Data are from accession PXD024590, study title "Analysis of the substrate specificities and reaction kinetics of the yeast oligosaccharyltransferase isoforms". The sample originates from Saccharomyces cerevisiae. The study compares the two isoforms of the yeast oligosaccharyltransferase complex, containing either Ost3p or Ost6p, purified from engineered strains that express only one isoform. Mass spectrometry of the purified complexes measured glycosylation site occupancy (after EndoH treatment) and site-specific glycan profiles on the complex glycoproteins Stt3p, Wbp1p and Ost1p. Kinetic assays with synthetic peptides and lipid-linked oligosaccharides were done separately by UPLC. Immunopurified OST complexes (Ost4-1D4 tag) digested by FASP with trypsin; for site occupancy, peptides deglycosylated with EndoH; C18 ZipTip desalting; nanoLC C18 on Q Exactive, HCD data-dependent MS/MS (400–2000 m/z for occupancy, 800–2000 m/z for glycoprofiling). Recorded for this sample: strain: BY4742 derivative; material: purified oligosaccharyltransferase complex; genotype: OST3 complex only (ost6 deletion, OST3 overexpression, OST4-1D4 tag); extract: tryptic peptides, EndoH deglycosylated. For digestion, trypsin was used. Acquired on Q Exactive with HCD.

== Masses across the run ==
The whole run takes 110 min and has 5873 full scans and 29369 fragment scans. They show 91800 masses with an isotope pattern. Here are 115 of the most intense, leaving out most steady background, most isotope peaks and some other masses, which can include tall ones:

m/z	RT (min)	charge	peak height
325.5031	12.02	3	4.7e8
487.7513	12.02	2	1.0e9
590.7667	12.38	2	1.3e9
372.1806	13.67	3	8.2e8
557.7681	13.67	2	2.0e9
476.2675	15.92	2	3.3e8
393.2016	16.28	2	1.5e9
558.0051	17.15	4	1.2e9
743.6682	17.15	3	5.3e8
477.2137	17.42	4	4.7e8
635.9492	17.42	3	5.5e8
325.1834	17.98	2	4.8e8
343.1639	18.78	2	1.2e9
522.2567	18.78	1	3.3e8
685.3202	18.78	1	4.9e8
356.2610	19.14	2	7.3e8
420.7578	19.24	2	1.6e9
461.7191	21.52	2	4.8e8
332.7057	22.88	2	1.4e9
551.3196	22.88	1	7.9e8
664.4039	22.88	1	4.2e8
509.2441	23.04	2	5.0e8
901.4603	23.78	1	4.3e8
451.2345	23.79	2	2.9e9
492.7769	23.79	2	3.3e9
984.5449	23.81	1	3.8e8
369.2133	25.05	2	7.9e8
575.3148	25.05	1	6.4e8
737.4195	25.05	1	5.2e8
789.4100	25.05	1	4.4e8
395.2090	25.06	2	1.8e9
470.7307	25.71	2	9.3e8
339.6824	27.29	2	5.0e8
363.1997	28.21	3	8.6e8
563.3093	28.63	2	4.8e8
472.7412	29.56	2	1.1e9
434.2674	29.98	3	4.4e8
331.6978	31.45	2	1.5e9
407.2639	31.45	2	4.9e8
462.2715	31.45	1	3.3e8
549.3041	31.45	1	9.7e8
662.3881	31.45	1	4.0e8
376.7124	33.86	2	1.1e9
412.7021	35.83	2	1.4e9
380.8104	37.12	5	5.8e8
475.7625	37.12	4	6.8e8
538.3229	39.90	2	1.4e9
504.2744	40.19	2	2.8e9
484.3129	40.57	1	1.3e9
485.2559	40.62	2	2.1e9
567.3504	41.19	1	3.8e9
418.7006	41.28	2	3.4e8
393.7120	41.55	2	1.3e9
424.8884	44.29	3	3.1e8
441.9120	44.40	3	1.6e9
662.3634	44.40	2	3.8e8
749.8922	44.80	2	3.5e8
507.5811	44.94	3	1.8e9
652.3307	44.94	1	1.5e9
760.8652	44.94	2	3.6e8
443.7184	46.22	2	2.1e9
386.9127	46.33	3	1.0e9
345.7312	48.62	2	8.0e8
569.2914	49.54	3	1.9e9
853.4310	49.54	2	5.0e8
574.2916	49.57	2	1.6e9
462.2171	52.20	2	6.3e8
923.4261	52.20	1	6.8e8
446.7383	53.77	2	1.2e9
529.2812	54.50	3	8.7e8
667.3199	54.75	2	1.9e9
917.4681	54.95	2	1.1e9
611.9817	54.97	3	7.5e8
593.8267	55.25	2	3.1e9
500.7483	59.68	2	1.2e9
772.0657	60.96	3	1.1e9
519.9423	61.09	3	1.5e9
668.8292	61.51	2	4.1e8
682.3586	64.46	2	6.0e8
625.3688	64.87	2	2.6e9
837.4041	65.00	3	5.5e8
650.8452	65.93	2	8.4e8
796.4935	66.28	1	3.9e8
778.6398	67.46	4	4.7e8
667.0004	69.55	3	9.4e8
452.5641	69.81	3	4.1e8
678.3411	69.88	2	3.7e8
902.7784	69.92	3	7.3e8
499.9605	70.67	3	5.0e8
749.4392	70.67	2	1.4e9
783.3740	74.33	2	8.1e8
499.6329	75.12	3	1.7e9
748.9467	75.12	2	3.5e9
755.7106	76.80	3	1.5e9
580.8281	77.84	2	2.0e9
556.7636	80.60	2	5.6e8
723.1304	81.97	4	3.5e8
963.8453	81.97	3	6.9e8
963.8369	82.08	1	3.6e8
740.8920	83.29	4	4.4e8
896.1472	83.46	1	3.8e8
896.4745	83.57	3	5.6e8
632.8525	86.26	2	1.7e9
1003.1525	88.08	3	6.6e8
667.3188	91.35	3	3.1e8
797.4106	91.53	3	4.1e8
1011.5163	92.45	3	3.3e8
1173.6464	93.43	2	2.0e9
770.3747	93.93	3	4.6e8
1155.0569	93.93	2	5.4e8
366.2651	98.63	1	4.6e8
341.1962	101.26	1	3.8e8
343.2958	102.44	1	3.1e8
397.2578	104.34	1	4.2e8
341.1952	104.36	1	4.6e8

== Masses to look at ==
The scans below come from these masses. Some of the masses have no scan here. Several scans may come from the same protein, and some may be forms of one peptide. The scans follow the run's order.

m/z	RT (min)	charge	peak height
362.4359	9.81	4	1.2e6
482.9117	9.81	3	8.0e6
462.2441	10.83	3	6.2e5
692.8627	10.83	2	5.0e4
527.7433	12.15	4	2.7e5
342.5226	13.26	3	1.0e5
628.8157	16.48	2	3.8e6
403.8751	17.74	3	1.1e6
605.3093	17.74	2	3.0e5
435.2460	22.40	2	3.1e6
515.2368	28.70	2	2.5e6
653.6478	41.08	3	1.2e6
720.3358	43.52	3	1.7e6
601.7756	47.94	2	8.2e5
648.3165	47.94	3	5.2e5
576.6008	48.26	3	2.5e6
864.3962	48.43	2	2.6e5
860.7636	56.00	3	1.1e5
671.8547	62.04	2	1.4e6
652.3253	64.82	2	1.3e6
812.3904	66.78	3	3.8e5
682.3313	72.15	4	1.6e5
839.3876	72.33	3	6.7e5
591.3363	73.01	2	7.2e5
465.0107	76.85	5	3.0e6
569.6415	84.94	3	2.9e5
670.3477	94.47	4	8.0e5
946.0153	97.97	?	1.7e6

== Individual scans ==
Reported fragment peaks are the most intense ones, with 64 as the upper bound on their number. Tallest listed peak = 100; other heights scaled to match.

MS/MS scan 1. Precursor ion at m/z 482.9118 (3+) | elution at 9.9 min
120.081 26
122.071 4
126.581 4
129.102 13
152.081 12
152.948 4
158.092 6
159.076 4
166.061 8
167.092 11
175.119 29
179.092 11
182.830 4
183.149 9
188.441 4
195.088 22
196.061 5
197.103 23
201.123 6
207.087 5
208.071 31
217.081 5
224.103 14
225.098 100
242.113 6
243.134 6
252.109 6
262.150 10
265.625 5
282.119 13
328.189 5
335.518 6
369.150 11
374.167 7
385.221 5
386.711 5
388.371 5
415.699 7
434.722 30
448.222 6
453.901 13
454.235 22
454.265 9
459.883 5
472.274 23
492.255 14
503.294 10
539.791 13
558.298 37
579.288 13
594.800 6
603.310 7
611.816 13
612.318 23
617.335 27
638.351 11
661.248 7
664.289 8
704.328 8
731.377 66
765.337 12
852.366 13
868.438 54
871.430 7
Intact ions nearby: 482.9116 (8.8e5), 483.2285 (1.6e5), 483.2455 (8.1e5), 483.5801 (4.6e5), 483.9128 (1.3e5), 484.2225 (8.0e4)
Fragment annotation: 158.092 -> y1-17, 167.092 -> internal-HG-28, 175.119 -> y1, 195.088 -> internal-HG, 197.103 -> a2, 201.123 -> internal-LS, 207.087 -> b2-18, 224.103 -> internal-GSP-18, 225.098 -> b2, 242.113 -> internal-GSP, 252.109 -> internal-HN, 262.150 -> y2, 282.119 -> b3, 369.150 -> b4, 415.699 -> b8^2, 434.722 -> y7^2, 453.901 -> y12^3, 503.294 -> y4, 539.791 -> y9^2, 579.288 -> b6, 611.816 -> y11^2, 617.335 -> y5, 731.377 -> y6, 868.438 -> y7
Possible sequences:
1. SHGSPIHNNQLSR	0.99

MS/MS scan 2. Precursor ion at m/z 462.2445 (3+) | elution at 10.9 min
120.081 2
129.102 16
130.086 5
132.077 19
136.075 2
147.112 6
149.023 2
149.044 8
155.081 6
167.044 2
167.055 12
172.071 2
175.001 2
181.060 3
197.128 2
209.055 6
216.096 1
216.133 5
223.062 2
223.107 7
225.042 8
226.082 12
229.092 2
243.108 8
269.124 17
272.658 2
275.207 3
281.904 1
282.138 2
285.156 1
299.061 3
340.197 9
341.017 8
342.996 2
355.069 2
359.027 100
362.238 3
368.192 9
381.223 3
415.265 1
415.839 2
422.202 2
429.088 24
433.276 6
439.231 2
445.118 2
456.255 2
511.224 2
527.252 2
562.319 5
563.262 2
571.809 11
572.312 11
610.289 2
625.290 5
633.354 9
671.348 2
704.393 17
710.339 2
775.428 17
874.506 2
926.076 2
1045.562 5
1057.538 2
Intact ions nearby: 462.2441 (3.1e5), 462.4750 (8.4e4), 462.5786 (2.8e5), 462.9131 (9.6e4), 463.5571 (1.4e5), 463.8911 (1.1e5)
Fragment annotation: 129.102 -> y1-18, 130.086 -> y1-17, 147.112 -> y1, 226.082 -> b2-17, 243.108 -> b2, 269.124 -> internal-PGN, 272.658 -> y5-18^2, 275.207 -> y2, 285.156 -> internal-NVA, 362.238 -> y3, 368.192 -> internal-PGNV, 415.265 -> y4-18, 433.276 -> y4, 439.231 -> internal-PGNVA, 511.224 -> b5, 562.319 -> y5, 571.809 -> y12^2, 572.312 -> y12^2+i, 610.289 -> b6, 633.354 -> y6, 704.393 -> y7, 775.428 -> y8, 1045.562 -> y11
Possible sequences:
1. NQPGNVAAAEASKK	0.99

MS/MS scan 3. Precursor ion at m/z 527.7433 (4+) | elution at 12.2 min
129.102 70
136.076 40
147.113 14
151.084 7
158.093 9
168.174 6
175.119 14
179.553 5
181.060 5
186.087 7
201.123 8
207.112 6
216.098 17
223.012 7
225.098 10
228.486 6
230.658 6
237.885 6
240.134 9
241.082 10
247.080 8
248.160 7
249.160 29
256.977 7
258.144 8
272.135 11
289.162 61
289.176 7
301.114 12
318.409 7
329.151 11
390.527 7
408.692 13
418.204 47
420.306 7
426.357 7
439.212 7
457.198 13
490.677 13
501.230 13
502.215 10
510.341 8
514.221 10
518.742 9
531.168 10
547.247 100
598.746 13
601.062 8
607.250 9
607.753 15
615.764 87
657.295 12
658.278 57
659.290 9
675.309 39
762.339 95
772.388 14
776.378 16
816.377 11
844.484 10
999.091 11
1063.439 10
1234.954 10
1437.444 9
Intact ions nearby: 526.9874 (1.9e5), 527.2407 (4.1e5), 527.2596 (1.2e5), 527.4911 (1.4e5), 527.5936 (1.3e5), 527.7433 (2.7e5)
Fragment annotation: 158.093 -> y1-17, 175.119 -> y1, 186.087 -> internal-NA, 201.123 -> internal-IS, 216.098 -> internal-SQ, 240.134 -> b2-18, 258.144 -> b2, 272.135 -> y2-17, 289.162 -> y2, 301.114 -> internal-ADN, 329.151 -> y5-18^2, 408.692 -> b7^2, 418.204 -> y3, 457.198 -> b8-17^2, 501.230 -> b9^2, 502.215 -> b4, 547.247 -> y4, 607.250 -> b11-17^2, 607.753 -> b11-17^2+i, 615.764 -> b11^2, 657.295 -> y5-18, 658.278 -> y5-17, 675.309 -> y5, 762.339 -> y6, 816.377 -> b7
Possible sequences:
1. KEEDKADNANDISQEENR via the M+3 peak	0.99

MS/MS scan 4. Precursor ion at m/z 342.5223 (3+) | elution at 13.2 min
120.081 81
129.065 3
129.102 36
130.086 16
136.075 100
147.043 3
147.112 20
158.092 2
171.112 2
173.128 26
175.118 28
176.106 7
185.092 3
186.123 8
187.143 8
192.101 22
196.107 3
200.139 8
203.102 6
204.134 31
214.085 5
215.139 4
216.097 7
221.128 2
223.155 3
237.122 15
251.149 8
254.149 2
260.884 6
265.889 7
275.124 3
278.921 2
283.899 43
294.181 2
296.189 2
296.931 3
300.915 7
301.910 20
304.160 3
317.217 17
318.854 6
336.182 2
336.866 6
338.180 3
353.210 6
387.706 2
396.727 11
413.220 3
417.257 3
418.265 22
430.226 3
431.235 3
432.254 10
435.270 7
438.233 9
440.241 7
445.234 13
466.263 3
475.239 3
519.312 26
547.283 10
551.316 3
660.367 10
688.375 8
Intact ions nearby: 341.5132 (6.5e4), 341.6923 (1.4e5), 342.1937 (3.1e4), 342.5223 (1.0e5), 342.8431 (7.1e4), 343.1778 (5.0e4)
Fragment annotation: 120.081 -> imm F, 129.102 -> y1-18, 130.086 -> y1-17, 147.112 -> y1, 173.128 -> a2, 294.181 -> y2, 338.180 -> b3, 413.220 -> y7^2, 438.233 -> y4, 475.239 -> b4, 551.316 -> y5, 688.375 -> y6
Possible sequences:
1. SLHHLGSFK	0.99

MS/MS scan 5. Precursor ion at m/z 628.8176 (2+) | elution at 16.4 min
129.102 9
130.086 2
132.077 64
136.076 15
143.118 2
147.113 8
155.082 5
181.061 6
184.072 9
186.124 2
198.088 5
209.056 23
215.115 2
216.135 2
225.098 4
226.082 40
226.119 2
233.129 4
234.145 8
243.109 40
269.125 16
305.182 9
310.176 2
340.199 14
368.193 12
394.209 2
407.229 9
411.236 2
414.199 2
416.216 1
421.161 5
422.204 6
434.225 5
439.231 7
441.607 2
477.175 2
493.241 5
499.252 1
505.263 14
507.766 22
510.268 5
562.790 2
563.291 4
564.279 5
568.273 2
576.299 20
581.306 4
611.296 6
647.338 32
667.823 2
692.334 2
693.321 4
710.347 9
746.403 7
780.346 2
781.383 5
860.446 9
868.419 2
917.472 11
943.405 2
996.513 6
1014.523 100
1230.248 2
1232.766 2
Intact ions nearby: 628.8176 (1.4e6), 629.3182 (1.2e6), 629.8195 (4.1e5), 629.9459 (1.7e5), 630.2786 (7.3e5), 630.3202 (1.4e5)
Compared with scan 2, the neutral mass is about 128.09 Da lighter. Shared peaks include that scan's b2 and y1. Shifted by that mass: scan 2's y3 to 234.145 (y2 here), y4 to 305.182 (y3 here), y5 to 434.225 (y4 here), y6 to 505.263 (y5 here), y7 to 576.299 (y6 here).
Fragment annotation: 129.102 -> y1-18, 130.086 -> y1-17, 147.113 -> y1, 155.082 -> internal-PG, 215.115 -> a2, 216.135 -> y2-18, 225.098 -> b2-18, 226.082 -> b2-17, 226.119 -> internal-QP, 234.145 -> y2, 243.109 -> b2, 269.125 -> internal-PGN, 305.182 -> y3, 368.193 -> internal-PGNV, 416.216 -> y4-18, 434.225 -> y4, 439.231 -> internal-PGNVA, 499.252 -> y11-17^2, 505.263 -> y5, 507.766 -> y11^2, 510.268 -> internal-PGNVAA, 562.790 -> y12-18^2, 576.299 -> y6, 647.338 -> y7, 746.403 -> y8, 860.446 -> y9, 917.472 -> y10, 996.513 -> y11-18, 1014.523 -> y11
Possible sequences:
1. NQPGNVAAAEASK	0.99

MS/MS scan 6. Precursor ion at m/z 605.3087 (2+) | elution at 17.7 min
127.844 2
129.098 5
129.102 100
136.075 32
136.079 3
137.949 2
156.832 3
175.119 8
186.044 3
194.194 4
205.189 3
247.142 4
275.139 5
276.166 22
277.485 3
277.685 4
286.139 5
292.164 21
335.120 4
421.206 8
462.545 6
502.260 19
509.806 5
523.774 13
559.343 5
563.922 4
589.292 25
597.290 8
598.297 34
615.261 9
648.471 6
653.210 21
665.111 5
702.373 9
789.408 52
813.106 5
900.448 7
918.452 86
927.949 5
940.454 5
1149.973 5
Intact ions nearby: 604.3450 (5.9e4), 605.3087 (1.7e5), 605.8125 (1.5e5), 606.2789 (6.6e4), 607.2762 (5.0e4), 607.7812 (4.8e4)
Fragment annotation: 136.075 -> imm Y, 175.119 -> y1, 275.139 -> b2-17, 276.166 -> y2, 292.164 -> b2, 421.206 -> b3, 502.260 -> y4, 523.774 -> y9^2, 589.292 -> y5, 702.373 -> y6, 789.408 -> y7, 918.452 -> y8
Possible sequences:
1. YKESLSPETR	0.99

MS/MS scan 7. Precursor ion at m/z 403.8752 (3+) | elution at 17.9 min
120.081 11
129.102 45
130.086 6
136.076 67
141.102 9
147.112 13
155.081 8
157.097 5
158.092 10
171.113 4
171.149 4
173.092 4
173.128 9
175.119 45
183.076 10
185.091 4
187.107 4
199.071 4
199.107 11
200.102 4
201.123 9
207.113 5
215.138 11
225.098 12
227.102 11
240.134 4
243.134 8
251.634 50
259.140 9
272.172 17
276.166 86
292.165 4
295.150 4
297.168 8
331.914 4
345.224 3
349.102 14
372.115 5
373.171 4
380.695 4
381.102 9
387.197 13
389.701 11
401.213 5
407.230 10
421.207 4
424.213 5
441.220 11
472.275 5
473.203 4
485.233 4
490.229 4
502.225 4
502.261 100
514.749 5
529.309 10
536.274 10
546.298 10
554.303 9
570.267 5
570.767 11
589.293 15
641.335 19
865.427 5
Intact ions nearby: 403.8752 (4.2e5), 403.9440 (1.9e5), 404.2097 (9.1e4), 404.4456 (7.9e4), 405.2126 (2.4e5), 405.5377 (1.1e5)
The same neutral mass as scan 6, in a different charge state and at about the same time. The peaks in common include that scan's b2, b3, y1, y2, y4 and y5.
Fragment annotation: 136.076 -> imm Y, 157.097 -> internal-SP-28, 158.092 -> y1-17, 173.128 -> internal-SL-28, 175.119 -> y1, 185.091 -> internal-SP, 199.107 -> internal-PE-28, 201.123 -> internal-SL, 227.102 -> internal-PE, 251.634 -> y4^2, 259.140 -> y2-17, 276.166 -> y2, 292.165 -> b2, 295.150 -> y5^2, 387.197 -> y3-18, 421.207 -> b3, 485.233 -> y4-17, 490.229 -> b4-18, 502.261 -> y4, 589.293 -> y5
Possible sequences:
1. YKESLSPETR	0.98

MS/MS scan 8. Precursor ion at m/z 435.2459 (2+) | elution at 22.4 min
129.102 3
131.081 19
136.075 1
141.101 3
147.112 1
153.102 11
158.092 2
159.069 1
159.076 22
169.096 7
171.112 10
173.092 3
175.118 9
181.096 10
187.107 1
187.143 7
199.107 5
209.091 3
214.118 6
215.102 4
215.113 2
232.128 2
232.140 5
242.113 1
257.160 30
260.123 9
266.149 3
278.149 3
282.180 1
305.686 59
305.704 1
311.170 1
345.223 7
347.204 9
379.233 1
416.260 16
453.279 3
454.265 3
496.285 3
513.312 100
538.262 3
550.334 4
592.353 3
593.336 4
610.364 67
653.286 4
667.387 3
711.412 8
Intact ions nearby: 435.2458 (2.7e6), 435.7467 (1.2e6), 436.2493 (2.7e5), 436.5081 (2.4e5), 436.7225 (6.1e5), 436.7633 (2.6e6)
Fragment annotation: 131.081 -> a2, 141.101 -> internal-PA-28, 158.092 -> y1-17, 159.076 -> b2, 169.096 -> internal-PA, 171.112 -> internal-IG, 173.092 -> internal-AT, 175.118 -> y1, 181.096 -> internal-TP-18, 199.107 -> internal-TP, 215.113 -> y2-17, 232.128 -> a3, 232.140 -> y2, 242.113 -> b3-18, 257.160 -> y5^2, 260.123 -> b3, 266.149 -> internal-PPA, 282.180 -> internal-PAI, 305.686 -> y6^2, 345.223 -> y3, 347.204 -> y7-18^2, 379.233 -> internal-PPAI, 416.260 -> y4, 496.285 -> y5-17, 513.312 -> y5, 593.336 -> y6-17, 610.364 -> y6, 711.412 -> y7
Possible sequences:
1. SATPPAIGR	0.99

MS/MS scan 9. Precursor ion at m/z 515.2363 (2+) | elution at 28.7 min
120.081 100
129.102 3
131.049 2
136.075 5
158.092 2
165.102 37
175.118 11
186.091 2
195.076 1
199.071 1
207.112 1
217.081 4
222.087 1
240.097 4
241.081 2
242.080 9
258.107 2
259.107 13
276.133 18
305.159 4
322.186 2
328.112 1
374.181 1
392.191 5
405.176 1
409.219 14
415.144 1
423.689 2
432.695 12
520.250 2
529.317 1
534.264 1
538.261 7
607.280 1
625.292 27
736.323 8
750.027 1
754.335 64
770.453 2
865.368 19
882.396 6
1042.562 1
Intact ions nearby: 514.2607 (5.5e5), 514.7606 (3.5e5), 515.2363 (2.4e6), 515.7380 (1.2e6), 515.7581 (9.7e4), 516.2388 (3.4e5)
Fragment annotation: 120.081 -> imm F, 158.092 -> y1-17, 175.118 -> y1, 199.071 -> internal-ES-18, 217.081 -> internal-ES, 240.097 -> internal-QE-18, 258.107 -> internal-QE, 259.107 -> b2-17, 276.133 -> b2, 305.159 -> y2-17, 322.186 -> y2, 392.191 -> y3-17, 405.176 -> b3, 409.219 -> y3, 432.695 -> y7-18^2, 520.250 -> y4-18, 538.261 -> y4, 607.280 -> y5-18, 625.292 -> y5, 736.323 -> y6-18, 754.335 -> y6, 865.368 -> y7-17, 882.396 -> y7
Possible sequences:
1. FQESESFR	0.99

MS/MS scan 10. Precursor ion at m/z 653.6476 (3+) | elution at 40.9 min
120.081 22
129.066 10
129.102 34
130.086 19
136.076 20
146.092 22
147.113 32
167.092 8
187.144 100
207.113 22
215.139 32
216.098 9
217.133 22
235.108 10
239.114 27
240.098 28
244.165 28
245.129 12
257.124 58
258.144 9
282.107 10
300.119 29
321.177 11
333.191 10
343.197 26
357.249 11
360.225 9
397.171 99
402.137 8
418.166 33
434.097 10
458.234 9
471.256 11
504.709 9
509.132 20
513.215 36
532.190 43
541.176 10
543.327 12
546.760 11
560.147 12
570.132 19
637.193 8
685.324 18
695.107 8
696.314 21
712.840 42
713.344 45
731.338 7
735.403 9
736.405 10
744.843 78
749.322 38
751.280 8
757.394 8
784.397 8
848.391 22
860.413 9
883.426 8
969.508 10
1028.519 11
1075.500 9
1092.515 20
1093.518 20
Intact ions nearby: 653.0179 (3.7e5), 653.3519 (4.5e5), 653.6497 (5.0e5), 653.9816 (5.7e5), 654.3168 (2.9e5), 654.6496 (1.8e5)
Fragment annotation: 120.081 -> imm F, 129.102 -> y1-18, 130.086 -> y1-17, 147.113 -> y1, 187.144 -> a2, 215.139 -> b2, 282.107 -> internal-PSD-18, 300.119 -> internal-PSD, 321.177 -> y3, 343.197 -> b3, 397.171 -> internal-PPSD, 458.234 -> y4, 471.256 -> b4, 546.760 -> y10^2, 685.324 -> y7-64, 696.314 -> y13^2, 712.840 -> y14-64^2, 713.344 -> y14-64^2+i, 744.843 -> y14^2, 749.322 -> y7, 784.397 -> y8-64, 848.391 -> y8, 1028.519 -> y10-64, 1092.515 -> y10, 1093.518 -> y10+i
Possible sequences:
1. TLQQPPSDPFVGSM[Oxidation]HSSK	0.99

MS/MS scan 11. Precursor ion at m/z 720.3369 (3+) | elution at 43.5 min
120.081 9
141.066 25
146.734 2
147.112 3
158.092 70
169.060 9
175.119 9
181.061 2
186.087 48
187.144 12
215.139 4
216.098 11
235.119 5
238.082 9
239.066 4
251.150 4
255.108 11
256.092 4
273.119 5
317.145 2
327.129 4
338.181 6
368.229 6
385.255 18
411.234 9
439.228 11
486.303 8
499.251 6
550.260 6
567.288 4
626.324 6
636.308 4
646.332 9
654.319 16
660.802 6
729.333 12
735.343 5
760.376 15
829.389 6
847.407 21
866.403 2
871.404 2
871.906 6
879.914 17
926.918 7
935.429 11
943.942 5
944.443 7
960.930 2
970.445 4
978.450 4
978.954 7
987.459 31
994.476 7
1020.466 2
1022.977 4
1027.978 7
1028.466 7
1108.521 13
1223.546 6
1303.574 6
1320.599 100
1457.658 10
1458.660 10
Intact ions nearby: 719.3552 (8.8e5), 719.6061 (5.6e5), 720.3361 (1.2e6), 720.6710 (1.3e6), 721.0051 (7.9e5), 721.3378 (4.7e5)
Fragment annotation: 120.081 -> imm F, 158.092 -> a2, 169.060 -> b2-17, 175.119 -> y1, 186.087 -> b2, 216.098 -> internal-SQ, 235.119 -> internal-HP, 251.150 -> internal-LH, 255.108 -> b3-18, 256.092 -> b3-17, 273.119 -> b3, 317.145 -> internal-SQT, 327.129 -> internal-PDN, 338.181 -> internal-SLH, 368.229 -> y3-17, 385.255 -> y3, 439.228 -> internal-TSLH, 486.303 -> y4, 646.332 -> y5, 660.802 -> y11^2, 729.333 -> y12^2, 760.376 -> y6, 829.389 -> y14^2, 847.407 -> y7, 871.404 -> y15-17^2, 879.914 -> y15^2, 935.429 -> y16-17^2, 943.942 -> y16^2, 944.443 -> y16^2+i, 978.450 -> y17-18^2, 978.954 -> y17-17^2, 987.459 -> y17^2, 994.476 -> y8, 1022.977 -> y18^2, 1108.521 -> y9, 1223.546 -> y10, 1303.574 -> y11-17, 1320.599 -> y11, 1457.658 -> y12, 1458.660 -> y12+i
Possible sequences:
1. NASQTSLHPDNFSNC[Carbamidomethyl]TPIR	0.99

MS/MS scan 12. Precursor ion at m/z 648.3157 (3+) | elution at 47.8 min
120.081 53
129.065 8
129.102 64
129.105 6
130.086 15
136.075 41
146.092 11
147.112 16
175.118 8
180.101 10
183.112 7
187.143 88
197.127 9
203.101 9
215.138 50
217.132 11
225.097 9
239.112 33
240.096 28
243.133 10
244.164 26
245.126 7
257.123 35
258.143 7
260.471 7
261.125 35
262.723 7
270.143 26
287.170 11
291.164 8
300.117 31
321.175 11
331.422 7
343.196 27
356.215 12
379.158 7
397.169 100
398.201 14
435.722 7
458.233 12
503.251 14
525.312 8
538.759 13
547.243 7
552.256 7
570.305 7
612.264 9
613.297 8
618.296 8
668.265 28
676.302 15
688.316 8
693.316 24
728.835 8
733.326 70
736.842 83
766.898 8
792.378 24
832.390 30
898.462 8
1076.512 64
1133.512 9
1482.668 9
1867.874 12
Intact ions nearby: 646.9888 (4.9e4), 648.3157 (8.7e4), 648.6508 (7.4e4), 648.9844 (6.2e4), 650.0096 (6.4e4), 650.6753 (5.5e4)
Relative to scan 10, the neutral mass is about 16.00 Da lighter. Shared peaks include scan 10's b2, b3, y1, y3 and y4. Moved by the same mass, divided by the ion's charge: scan 10's y7 to 733.326, y8 to 832.390, y10 to 1076.512, y10^2 to 538.759, y13^2 to 688.316.
Fragment annotation: 120.081 -> imm F, 129.102 -> y1-18, 130.086 -> y1-17, 147.112 -> y1, 187.143 -> a2, 197.127 -> b2-18, 215.138 -> b2, 217.132 -> internal-PF-28, 225.097 -> internal-HS, 245.126 -> internal-PF, 257.123 -> internal-QQ, 300.117 -> internal-PSD, 321.175 -> y3, 343.196 -> b3, 397.169 -> internal-PPSD, 458.233 -> y4, 538.759 -> y10^2, 676.302 -> y6, 688.316 -> y13^2, 733.326 -> y7, 736.842 -> y14^2, 832.390 -> y8, 1076.512 -> y10
Possible sequences:
1. TLQQPPSDPFVGSMHSSK	0.99

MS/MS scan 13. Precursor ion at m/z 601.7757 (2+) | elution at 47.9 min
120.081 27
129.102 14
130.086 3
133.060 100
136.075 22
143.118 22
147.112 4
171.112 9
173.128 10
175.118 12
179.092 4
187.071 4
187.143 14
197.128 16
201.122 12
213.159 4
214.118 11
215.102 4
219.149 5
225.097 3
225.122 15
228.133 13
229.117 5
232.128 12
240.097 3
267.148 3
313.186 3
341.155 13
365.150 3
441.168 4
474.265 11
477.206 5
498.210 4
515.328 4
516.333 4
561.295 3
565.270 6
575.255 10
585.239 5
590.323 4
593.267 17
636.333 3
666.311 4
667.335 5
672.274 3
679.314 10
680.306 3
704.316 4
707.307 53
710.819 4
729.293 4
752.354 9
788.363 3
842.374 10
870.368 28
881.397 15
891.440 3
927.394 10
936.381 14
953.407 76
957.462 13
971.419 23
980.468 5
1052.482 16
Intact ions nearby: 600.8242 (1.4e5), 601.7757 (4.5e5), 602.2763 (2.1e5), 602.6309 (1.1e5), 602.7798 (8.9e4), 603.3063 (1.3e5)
Fragment annotation: 133.060 -> y1, 136.075 -> imm Y, 143.118 -> internal-LG-28, 171.112 -> internal-LG, 173.128 -> internal-TV-28, 197.128 -> a2, 201.122 -> internal-TV, 214.118 -> y2-18, 215.102 -> y2-17, 225.097 -> internal-SH, 225.122 -> b2, 232.128 -> y2, 477.206 -> b9-18^2, 565.270 -> a6, 575.255 -> b6-18, 593.267 -> b6, 679.314 -> a7, 707.307 -> b7, 842.374 -> a8, 870.368 -> b8, 953.407 -> b9-18, 971.419 -> b9, 1052.482 -> b10-18
Possible sequences:
1. [Gln->pyro-Glu]-QLGSSHNYTVN	0.85

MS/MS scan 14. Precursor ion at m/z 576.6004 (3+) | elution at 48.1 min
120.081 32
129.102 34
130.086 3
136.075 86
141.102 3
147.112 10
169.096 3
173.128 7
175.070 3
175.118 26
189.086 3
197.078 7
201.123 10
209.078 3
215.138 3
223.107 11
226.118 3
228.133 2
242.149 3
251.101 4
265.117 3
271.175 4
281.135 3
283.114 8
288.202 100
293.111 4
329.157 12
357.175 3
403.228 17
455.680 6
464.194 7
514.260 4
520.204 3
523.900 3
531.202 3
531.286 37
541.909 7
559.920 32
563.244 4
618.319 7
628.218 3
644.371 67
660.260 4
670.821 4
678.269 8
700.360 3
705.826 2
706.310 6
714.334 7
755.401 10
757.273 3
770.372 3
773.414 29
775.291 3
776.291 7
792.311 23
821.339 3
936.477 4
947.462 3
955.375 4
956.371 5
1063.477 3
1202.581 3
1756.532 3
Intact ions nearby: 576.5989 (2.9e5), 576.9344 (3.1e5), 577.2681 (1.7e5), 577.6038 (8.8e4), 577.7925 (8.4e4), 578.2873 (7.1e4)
Fragment annotation: 120.081 -> imm F, 136.075 -> imm Y, 175.118 -> y1, 242.149 -> internal-LQ, 265.117 -> internal-YE-28, 271.175 -> y2-17, 288.202 -> y2, 293.111 -> internal-YE, 357.175 -> internal-LQD, 403.228 -> y3, 514.260 -> y4-17, 531.286 -> y4, 563.244 -> b5, 644.371 -> y5, 660.260 -> b6-18, 678.269 -> b6, 755.401 -> y6-18, 773.414 -> y6, 775.291 -> b7-17, 792.311 -> b7, 936.477 -> y7, 955.375 -> b8
Possible sequences:
1. FGKDDDNYELQDIR	0.99

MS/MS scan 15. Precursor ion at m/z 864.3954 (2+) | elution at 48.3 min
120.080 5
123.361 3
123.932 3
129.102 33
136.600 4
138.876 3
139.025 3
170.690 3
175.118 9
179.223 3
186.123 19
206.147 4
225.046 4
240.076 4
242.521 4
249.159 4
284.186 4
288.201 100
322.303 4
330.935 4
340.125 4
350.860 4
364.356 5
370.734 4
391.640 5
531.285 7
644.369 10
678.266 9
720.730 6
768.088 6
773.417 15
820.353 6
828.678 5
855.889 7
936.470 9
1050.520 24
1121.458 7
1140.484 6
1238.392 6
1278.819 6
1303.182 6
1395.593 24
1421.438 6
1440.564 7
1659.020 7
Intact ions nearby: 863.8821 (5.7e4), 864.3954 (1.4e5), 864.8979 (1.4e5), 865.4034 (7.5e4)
The same neutral mass as scan 14, at another charge and at about the same time. Shared peaks include that scan's b6, y1, y2, y4, y5, y6 and y7.
Fragment annotation: 120.080 -> imm F, 175.118 -> y1, 186.123 -> internal-GK, 288.201 -> y2, 531.285 -> y4, 644.369 -> y5, 678.266 -> b6, 773.417 -> y6, 855.889 -> prec-17^2, 936.470 -> y7, 1050.520 -> y8, 1395.593 -> y11, 1440.564 -> b12
Possible sequences:
1. FGKDDDNYELQDIR	0.99

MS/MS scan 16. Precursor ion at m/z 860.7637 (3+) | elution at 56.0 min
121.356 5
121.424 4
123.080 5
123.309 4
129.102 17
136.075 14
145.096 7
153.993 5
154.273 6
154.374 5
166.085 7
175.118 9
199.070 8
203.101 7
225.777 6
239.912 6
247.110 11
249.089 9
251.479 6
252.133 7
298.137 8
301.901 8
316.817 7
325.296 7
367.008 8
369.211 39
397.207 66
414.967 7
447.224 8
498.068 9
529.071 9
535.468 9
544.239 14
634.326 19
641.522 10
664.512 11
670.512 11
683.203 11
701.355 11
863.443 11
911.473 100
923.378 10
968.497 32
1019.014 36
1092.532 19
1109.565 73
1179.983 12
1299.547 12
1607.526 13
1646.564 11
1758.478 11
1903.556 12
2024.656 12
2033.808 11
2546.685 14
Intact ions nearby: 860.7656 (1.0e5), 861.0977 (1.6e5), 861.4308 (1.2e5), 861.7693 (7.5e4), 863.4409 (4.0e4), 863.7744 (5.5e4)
Fragment annotation: 136.075 -> imm Y, 175.118 -> y1, 199.070 -> b2, 247.110 -> internal-VM[Oxidation], 249.089 -> internal-M[Oxidation]T, 298.137 -> b3, 369.211 -> a4, 397.207 -> b4, 447.224 -> internal-VVM[Oxidation]T, 544.239 -> b5, 634.326 -> y6, 911.473 -> y17^2, 968.497 -> y18^2, 1019.014 -> y19^2, 1092.532 -> y20^2, 1109.565 -> y10
Possible sequences:
1. [Gln->pyro-Glu]-QSVVM[Oxidation]TNPSDLTAKPSYKPAGSFR	0.90

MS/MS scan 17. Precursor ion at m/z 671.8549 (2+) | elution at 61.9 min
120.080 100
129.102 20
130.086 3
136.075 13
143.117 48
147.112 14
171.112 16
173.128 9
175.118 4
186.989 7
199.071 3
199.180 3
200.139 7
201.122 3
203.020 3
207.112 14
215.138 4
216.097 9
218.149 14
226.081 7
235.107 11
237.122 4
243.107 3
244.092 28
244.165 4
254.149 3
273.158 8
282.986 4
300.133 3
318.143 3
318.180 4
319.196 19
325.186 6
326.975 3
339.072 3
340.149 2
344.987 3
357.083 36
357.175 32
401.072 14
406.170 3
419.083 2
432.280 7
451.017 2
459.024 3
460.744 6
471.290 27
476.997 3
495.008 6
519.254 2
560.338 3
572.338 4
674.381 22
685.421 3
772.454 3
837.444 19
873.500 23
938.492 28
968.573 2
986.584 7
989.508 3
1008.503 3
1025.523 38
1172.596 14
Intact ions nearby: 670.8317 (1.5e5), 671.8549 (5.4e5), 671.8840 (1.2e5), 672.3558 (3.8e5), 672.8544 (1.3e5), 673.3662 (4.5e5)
Fragment annotation: 120.080 -> imm F, 129.102 -> y1-18, 130.086 -> y1-17, 136.075 -> imm Y, 143.117 -> a2, 147.112 -> y1, 171.112 -> b2, 200.139 -> y2-18, 201.122 -> y2-17, 207.112 -> internal-FS-28, 215.138 -> internal-LT, 218.149 -> y2, 235.107 -> internal-FS, 243.107 -> internal-NQ, 318.180 -> b3, 319.196 -> y3, 406.170 -> internal-YNQ, 432.280 -> y4, 460.744 -> y8-18^2, 519.254 -> internal-YNQL, 560.338 -> y5, 674.381 -> y6, 837.444 -> y7, 938.492 -> y8, 1008.503 -> y9-17, 1025.523 -> y9, 1172.596 -> y10
Possible sequences:
1. GIFSTYNQLTAK	0.99

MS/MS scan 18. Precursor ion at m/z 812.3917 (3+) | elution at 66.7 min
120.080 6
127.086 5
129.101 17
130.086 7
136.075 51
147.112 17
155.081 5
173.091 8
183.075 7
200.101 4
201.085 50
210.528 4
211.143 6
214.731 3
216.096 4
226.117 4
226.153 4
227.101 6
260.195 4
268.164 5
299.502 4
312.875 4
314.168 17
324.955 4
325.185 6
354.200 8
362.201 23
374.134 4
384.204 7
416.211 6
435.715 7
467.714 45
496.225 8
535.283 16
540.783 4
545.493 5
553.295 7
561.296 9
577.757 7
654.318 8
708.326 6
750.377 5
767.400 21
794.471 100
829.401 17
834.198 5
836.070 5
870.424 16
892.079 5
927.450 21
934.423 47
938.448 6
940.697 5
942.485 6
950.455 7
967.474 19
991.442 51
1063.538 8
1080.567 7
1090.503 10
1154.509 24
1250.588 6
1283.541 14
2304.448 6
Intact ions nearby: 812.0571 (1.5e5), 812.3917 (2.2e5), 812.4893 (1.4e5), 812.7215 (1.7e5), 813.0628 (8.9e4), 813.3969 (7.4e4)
Fragment annotation: 127.086 -> internal-GP-28, 129.101 -> y1-18, 130.086 -> y1-17, 136.075 -> imm Y, 147.112 -> y1, 155.081 -> internal-GP, 173.091 -> a2, 183.075 -> b2-18, 200.101 -> internal-AQ, 201.085 -> b2, 211.143 -> internal-LP, 216.096 -> internal-NT, 227.101 -> internal-PE, 314.168 -> b3, 325.185 -> internal-PLN, 362.201 -> y3, 374.134 -> internal-PEM[Oxidation], 435.715 -> y8-64^2, 467.714 -> y8^2, 496.225 -> y9^2, 561.296 -> y5, 577.757 -> y10^2, 654.318 -> internal-PLNNTN, 708.326 -> y6, 870.424 -> y8-64, 927.450 -> y9-64, 934.423 -> y8, 950.455 -> b9-17, 967.474 -> b9, 991.442 -> y9, 1063.538 -> b10-17, 1080.567 -> b10, 1090.503 -> y10-64, 1154.509 -> y10, 1283.541 -> y11
Possible sequences:
1. EALPLNNTNLAEYGPEM[Oxidation]AQSQK via the M+1 peak	0.99

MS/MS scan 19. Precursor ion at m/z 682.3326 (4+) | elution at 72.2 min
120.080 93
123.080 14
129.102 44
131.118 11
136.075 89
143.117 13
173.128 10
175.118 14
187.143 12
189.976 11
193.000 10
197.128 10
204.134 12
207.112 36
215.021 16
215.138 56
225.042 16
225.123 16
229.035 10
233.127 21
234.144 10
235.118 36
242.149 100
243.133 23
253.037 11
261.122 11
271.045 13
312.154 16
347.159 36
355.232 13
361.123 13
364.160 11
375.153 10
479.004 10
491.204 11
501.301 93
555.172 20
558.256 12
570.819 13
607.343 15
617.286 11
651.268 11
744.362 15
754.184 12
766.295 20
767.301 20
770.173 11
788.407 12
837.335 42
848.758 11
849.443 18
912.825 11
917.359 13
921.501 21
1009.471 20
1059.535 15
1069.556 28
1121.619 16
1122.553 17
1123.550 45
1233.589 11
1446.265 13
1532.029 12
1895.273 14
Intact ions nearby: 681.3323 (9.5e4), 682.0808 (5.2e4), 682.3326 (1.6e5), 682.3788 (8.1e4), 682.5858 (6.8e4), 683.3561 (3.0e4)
Fragment annotation: -
Possible sequences: no confident match

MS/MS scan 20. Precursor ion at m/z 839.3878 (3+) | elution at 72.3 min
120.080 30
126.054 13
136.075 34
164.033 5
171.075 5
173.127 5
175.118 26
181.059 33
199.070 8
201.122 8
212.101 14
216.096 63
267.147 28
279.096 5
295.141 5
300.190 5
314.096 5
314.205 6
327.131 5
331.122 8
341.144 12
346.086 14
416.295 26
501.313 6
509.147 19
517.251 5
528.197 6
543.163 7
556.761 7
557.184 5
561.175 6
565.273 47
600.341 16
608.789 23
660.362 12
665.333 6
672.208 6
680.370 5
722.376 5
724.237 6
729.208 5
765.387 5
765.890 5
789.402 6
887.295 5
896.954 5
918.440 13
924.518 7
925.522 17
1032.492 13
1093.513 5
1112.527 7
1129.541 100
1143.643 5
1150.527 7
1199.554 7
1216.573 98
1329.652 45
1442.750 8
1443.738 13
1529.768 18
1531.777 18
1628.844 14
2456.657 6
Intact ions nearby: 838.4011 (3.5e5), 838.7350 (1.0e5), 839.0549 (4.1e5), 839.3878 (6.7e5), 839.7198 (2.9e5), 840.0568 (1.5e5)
Fragment annotation: 136.075 -> imm Y, 173.127 -> internal-SL-28, 175.118 -> y1, 199.070 -> b2-17, 201.122 -> internal-SL, 212.101 -> internal-PN, 216.096 -> b2, 279.096 -> internal-DY, 300.190 -> internal-VSL, 314.096 -> b3-17, 314.205 -> internal-SLL, 327.131 -> internal-YY, 331.122 -> b3, 341.144 -> internal-PNE, 346.086 -> internal-DDD, 416.295 -> y3, 509.147 -> internal-DDDY, 543.163 -> b5-18, 556.761 -> y9-17^2, 557.184 -> internal-DDYY, 561.175 -> b5, 565.273 -> y9^2, 608.789 -> y10^2, 660.362 -> y5, 665.333 -> y11^2, 724.237 -> b6, 765.387 -> y13^2, 765.890 -> y13^2+i, 789.402 -> y6, 887.295 -> b7, 918.440 -> y7, 1032.492 -> y8, 1129.541 -> y9, 1150.527 -> y19^2, 1199.554 -> y10-17, 1216.573 -> y10, 1329.652 -> y11, 1442.750 -> y12, 1529.768 -> y13, 1628.844 -> y14
Possible sequences:
1. SQDDDYYVSLLSPNEEEDIKR via the M+1 peak	0.99

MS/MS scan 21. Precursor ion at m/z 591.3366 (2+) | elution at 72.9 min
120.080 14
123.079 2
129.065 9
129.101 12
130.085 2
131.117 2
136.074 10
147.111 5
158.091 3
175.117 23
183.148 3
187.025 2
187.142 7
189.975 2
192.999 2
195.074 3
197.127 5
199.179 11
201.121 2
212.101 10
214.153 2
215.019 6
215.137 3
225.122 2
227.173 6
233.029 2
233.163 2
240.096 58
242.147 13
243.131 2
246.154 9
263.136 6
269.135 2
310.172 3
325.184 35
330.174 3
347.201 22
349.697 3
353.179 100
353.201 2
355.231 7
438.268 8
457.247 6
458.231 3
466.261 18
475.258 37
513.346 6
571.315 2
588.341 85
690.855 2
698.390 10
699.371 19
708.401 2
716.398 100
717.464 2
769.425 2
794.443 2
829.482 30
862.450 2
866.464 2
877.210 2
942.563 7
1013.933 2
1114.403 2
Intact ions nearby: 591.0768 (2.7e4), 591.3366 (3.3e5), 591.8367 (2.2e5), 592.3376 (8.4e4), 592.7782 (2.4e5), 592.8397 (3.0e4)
Fragment annotation: 158.091 -> y1-17, 175.117 -> y1, 199.179 -> internal-LL-28, 212.101 -> a2, 214.153 -> internal-QL-28, 227.173 -> internal-LL, 240.096 -> b2, 242.147 -> internal-QL, 246.154 -> y2, 325.184 -> a3, 330.174 -> y3-17, 347.201 -> y3, 349.697 -> y6-18^2, 353.179 -> b3, 355.231 -> internal-QLL, 438.268 -> a4, 457.247 -> y4-18, 458.231 -> y4-17, 466.261 -> b4, 475.258 -> y4, 571.315 -> y5-17, 588.341 -> y5, 698.390 -> y6-18, 699.371 -> y6-17, 716.398 -> y6, 829.482 -> y7, 942.563 -> y8
Possible sequences:
1. [Gln->pyro-Glu]-QQLLQLQTAR	0.99

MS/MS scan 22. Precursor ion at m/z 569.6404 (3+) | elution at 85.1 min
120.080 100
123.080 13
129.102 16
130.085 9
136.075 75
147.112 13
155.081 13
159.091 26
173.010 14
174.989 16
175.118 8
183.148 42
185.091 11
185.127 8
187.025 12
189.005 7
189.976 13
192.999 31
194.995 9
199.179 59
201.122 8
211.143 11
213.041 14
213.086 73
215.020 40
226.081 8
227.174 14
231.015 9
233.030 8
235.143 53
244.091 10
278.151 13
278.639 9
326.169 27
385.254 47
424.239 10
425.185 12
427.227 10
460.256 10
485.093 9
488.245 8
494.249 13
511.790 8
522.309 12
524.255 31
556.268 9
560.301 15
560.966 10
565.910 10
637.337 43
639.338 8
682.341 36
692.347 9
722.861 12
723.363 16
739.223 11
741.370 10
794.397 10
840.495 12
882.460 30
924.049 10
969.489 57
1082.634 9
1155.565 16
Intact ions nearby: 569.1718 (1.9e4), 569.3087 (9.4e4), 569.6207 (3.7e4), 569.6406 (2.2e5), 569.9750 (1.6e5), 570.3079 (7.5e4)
Fragment annotation: 159.091 -> imm W, 175.118 -> y1, 199.179 -> a2, 227.174 -> b2, 326.169 -> internal-LPD, 385.254 -> y3, 494.249 -> y12^3, 522.309 -> y4, 682.341 -> y5, 692.347 -> y11^2, 882.460 -> y7, 969.489 -> y8, 1155.565 -> y9
Possible sequences:
1. ILPDLWSSLC[Carbamidomethyl]HPLR	0.99
Looks chimeric with: IAQNEVFGPILVMM[Oxidation]K, charge 3, m/z 569.31; its peaks: 147.112 -> y1, 185.127 -> b2, 425.185 -> y3, 427.227 -> b4, 524.255 -> y4, 556.268 -> b5, 637.337 -> y5

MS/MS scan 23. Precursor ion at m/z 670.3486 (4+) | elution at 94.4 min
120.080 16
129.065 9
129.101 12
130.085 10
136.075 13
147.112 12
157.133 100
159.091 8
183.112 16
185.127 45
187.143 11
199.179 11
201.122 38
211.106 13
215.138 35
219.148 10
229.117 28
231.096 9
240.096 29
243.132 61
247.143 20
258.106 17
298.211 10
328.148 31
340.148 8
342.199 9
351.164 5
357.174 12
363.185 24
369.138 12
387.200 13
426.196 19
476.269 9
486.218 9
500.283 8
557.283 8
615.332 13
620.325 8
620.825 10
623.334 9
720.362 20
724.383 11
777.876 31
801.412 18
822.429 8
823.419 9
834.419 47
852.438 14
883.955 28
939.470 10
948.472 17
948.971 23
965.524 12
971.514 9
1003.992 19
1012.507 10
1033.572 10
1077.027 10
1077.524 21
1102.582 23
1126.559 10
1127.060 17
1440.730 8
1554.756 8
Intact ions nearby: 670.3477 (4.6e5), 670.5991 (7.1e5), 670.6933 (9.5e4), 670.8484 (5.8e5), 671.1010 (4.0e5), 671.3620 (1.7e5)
Fragment annotation: 120.080 -> imm F, 129.101 -> y1-18, 130.085 -> y1-17, 147.112 -> y1, 157.133 -> a2, 183.112 -> internal-LS-18, 185.127 -> b2, 201.122 -> internal-LS, 211.106 -> internal-EV-18, 215.138 -> internal-IE-28, 229.117 -> internal-EV, 240.096 -> internal-EQ-18, 243.132 -> internal-IE, 258.106 -> internal-EQ, 298.211 -> b3, 342.199 -> internal-IEV, 357.174 -> internal-VEQ, 363.185 -> y3, 476.269 -> y4, 486.218 -> internal-EVEQ, 620.325 -> y10^2, 620.825 -> y10^2+i, 623.334 -> y5, 720.362 -> y12^2, 724.383 -> y6, 777.876 -> y13^2, 834.419 -> y14^2, 852.438 -> y7, 883.955 -> y15^2, 939.470 -> y16-18^2, 948.472 -> y16^2, 948.971 -> y16^2+i, 965.524 -> y8, 1003.992 -> y17-17^2, 1012.507 -> y17^2, 1077.027 -> y18^2, 1077.524 -> y18^2+i, 1102.582 -> y9, 1126.559 -> y19^2, 1127.060 -> y19^2+i, 1554.756 -> y13
Possible sequences:
1. ALIEVEQEVLDAEHHLQTFLSEK	0.99

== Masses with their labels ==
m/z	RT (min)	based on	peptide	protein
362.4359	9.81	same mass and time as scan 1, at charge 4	SHGSPIHNNQLSR	SKG6
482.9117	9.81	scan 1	SHGSPIHNNQLSR	SKG6
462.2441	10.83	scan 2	NQPGNVAAAEASKK	YET1
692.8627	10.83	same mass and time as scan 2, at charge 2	NQPGNVAAAEASKK	YET1
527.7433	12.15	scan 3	KEEDKADNANDISQEENR via the M+3 peak	SKG6
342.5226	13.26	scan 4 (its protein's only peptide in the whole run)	SLHHLGSFK	RSM23 (rests on one peptide)
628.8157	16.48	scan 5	NQPGNVAAAEASK	YET1
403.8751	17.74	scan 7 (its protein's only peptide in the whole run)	YKESLSPETR	ARE1 (rests on one peptide)
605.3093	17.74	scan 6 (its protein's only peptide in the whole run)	YKESLSPETR	ARE1 (rests on one peptide)
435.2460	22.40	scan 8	SATPPAIGR	SKG6
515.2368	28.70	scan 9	FQESESFR	SKG6
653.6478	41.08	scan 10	TLQQPPSDPFVGSM[Oxidation]HSSK	SKG6
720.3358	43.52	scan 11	NASQTSLHPDNFSNC[Carbamidomethyl]TPIR	SKG6
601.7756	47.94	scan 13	[Gln->pyro-Glu]-QLGSSHNYTVN	SKG6
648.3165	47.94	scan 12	TLQQPPSDPFVGSMHSSK	SKG6
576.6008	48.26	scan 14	FGKDDDNYELQDIR	SKG6
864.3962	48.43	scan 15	FGKDDDNYELQDIR	SKG6
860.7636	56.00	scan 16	[Gln->pyro-Glu]-QSVVM[Oxidation]TNPSDLTAKPSYKPAGSFR	SKG6
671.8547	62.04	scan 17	GIFSTYNQLTAK	YET1
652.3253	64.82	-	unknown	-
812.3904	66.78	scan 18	EALPLNNTNLAEYGPEM[Oxidation]AQSQK via the M+1 peak	SKG6
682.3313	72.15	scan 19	unknown	-
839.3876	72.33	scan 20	SQDDDYYVSLLSPNEEEDIKR via the M+1 peak	SKG6
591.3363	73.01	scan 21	[Gln->pyro-Glu]-QQLLQLQTAR	SKG6
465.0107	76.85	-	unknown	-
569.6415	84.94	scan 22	ILPDLWSSLC[Carbamidomethyl]HPLR	ALG3
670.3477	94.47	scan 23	ALIEVEQEVLDAEHHLQTFLSEK	ISC1
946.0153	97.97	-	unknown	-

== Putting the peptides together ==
- Scans 1, 3, 8, 9, 10, 11, 12, 13, 14, 15, 16, 18, 20 and 21: 12 peptides of Protein SKG6 (SKG6, P32900). These scans cover residues 145-162, 167-175, 217-235, 240-260, 320-333, 346-366, 383-400, 434-455, 580-589, 638-661 and 724-734 of its 734 residues.
- Scans 2, 5 and 17: 3 peptides of Endoplasmic reticulum transmembrane protein 1 (YET1, P35723). These scans cover residues 33-44 and 191-204 of its 206 residues.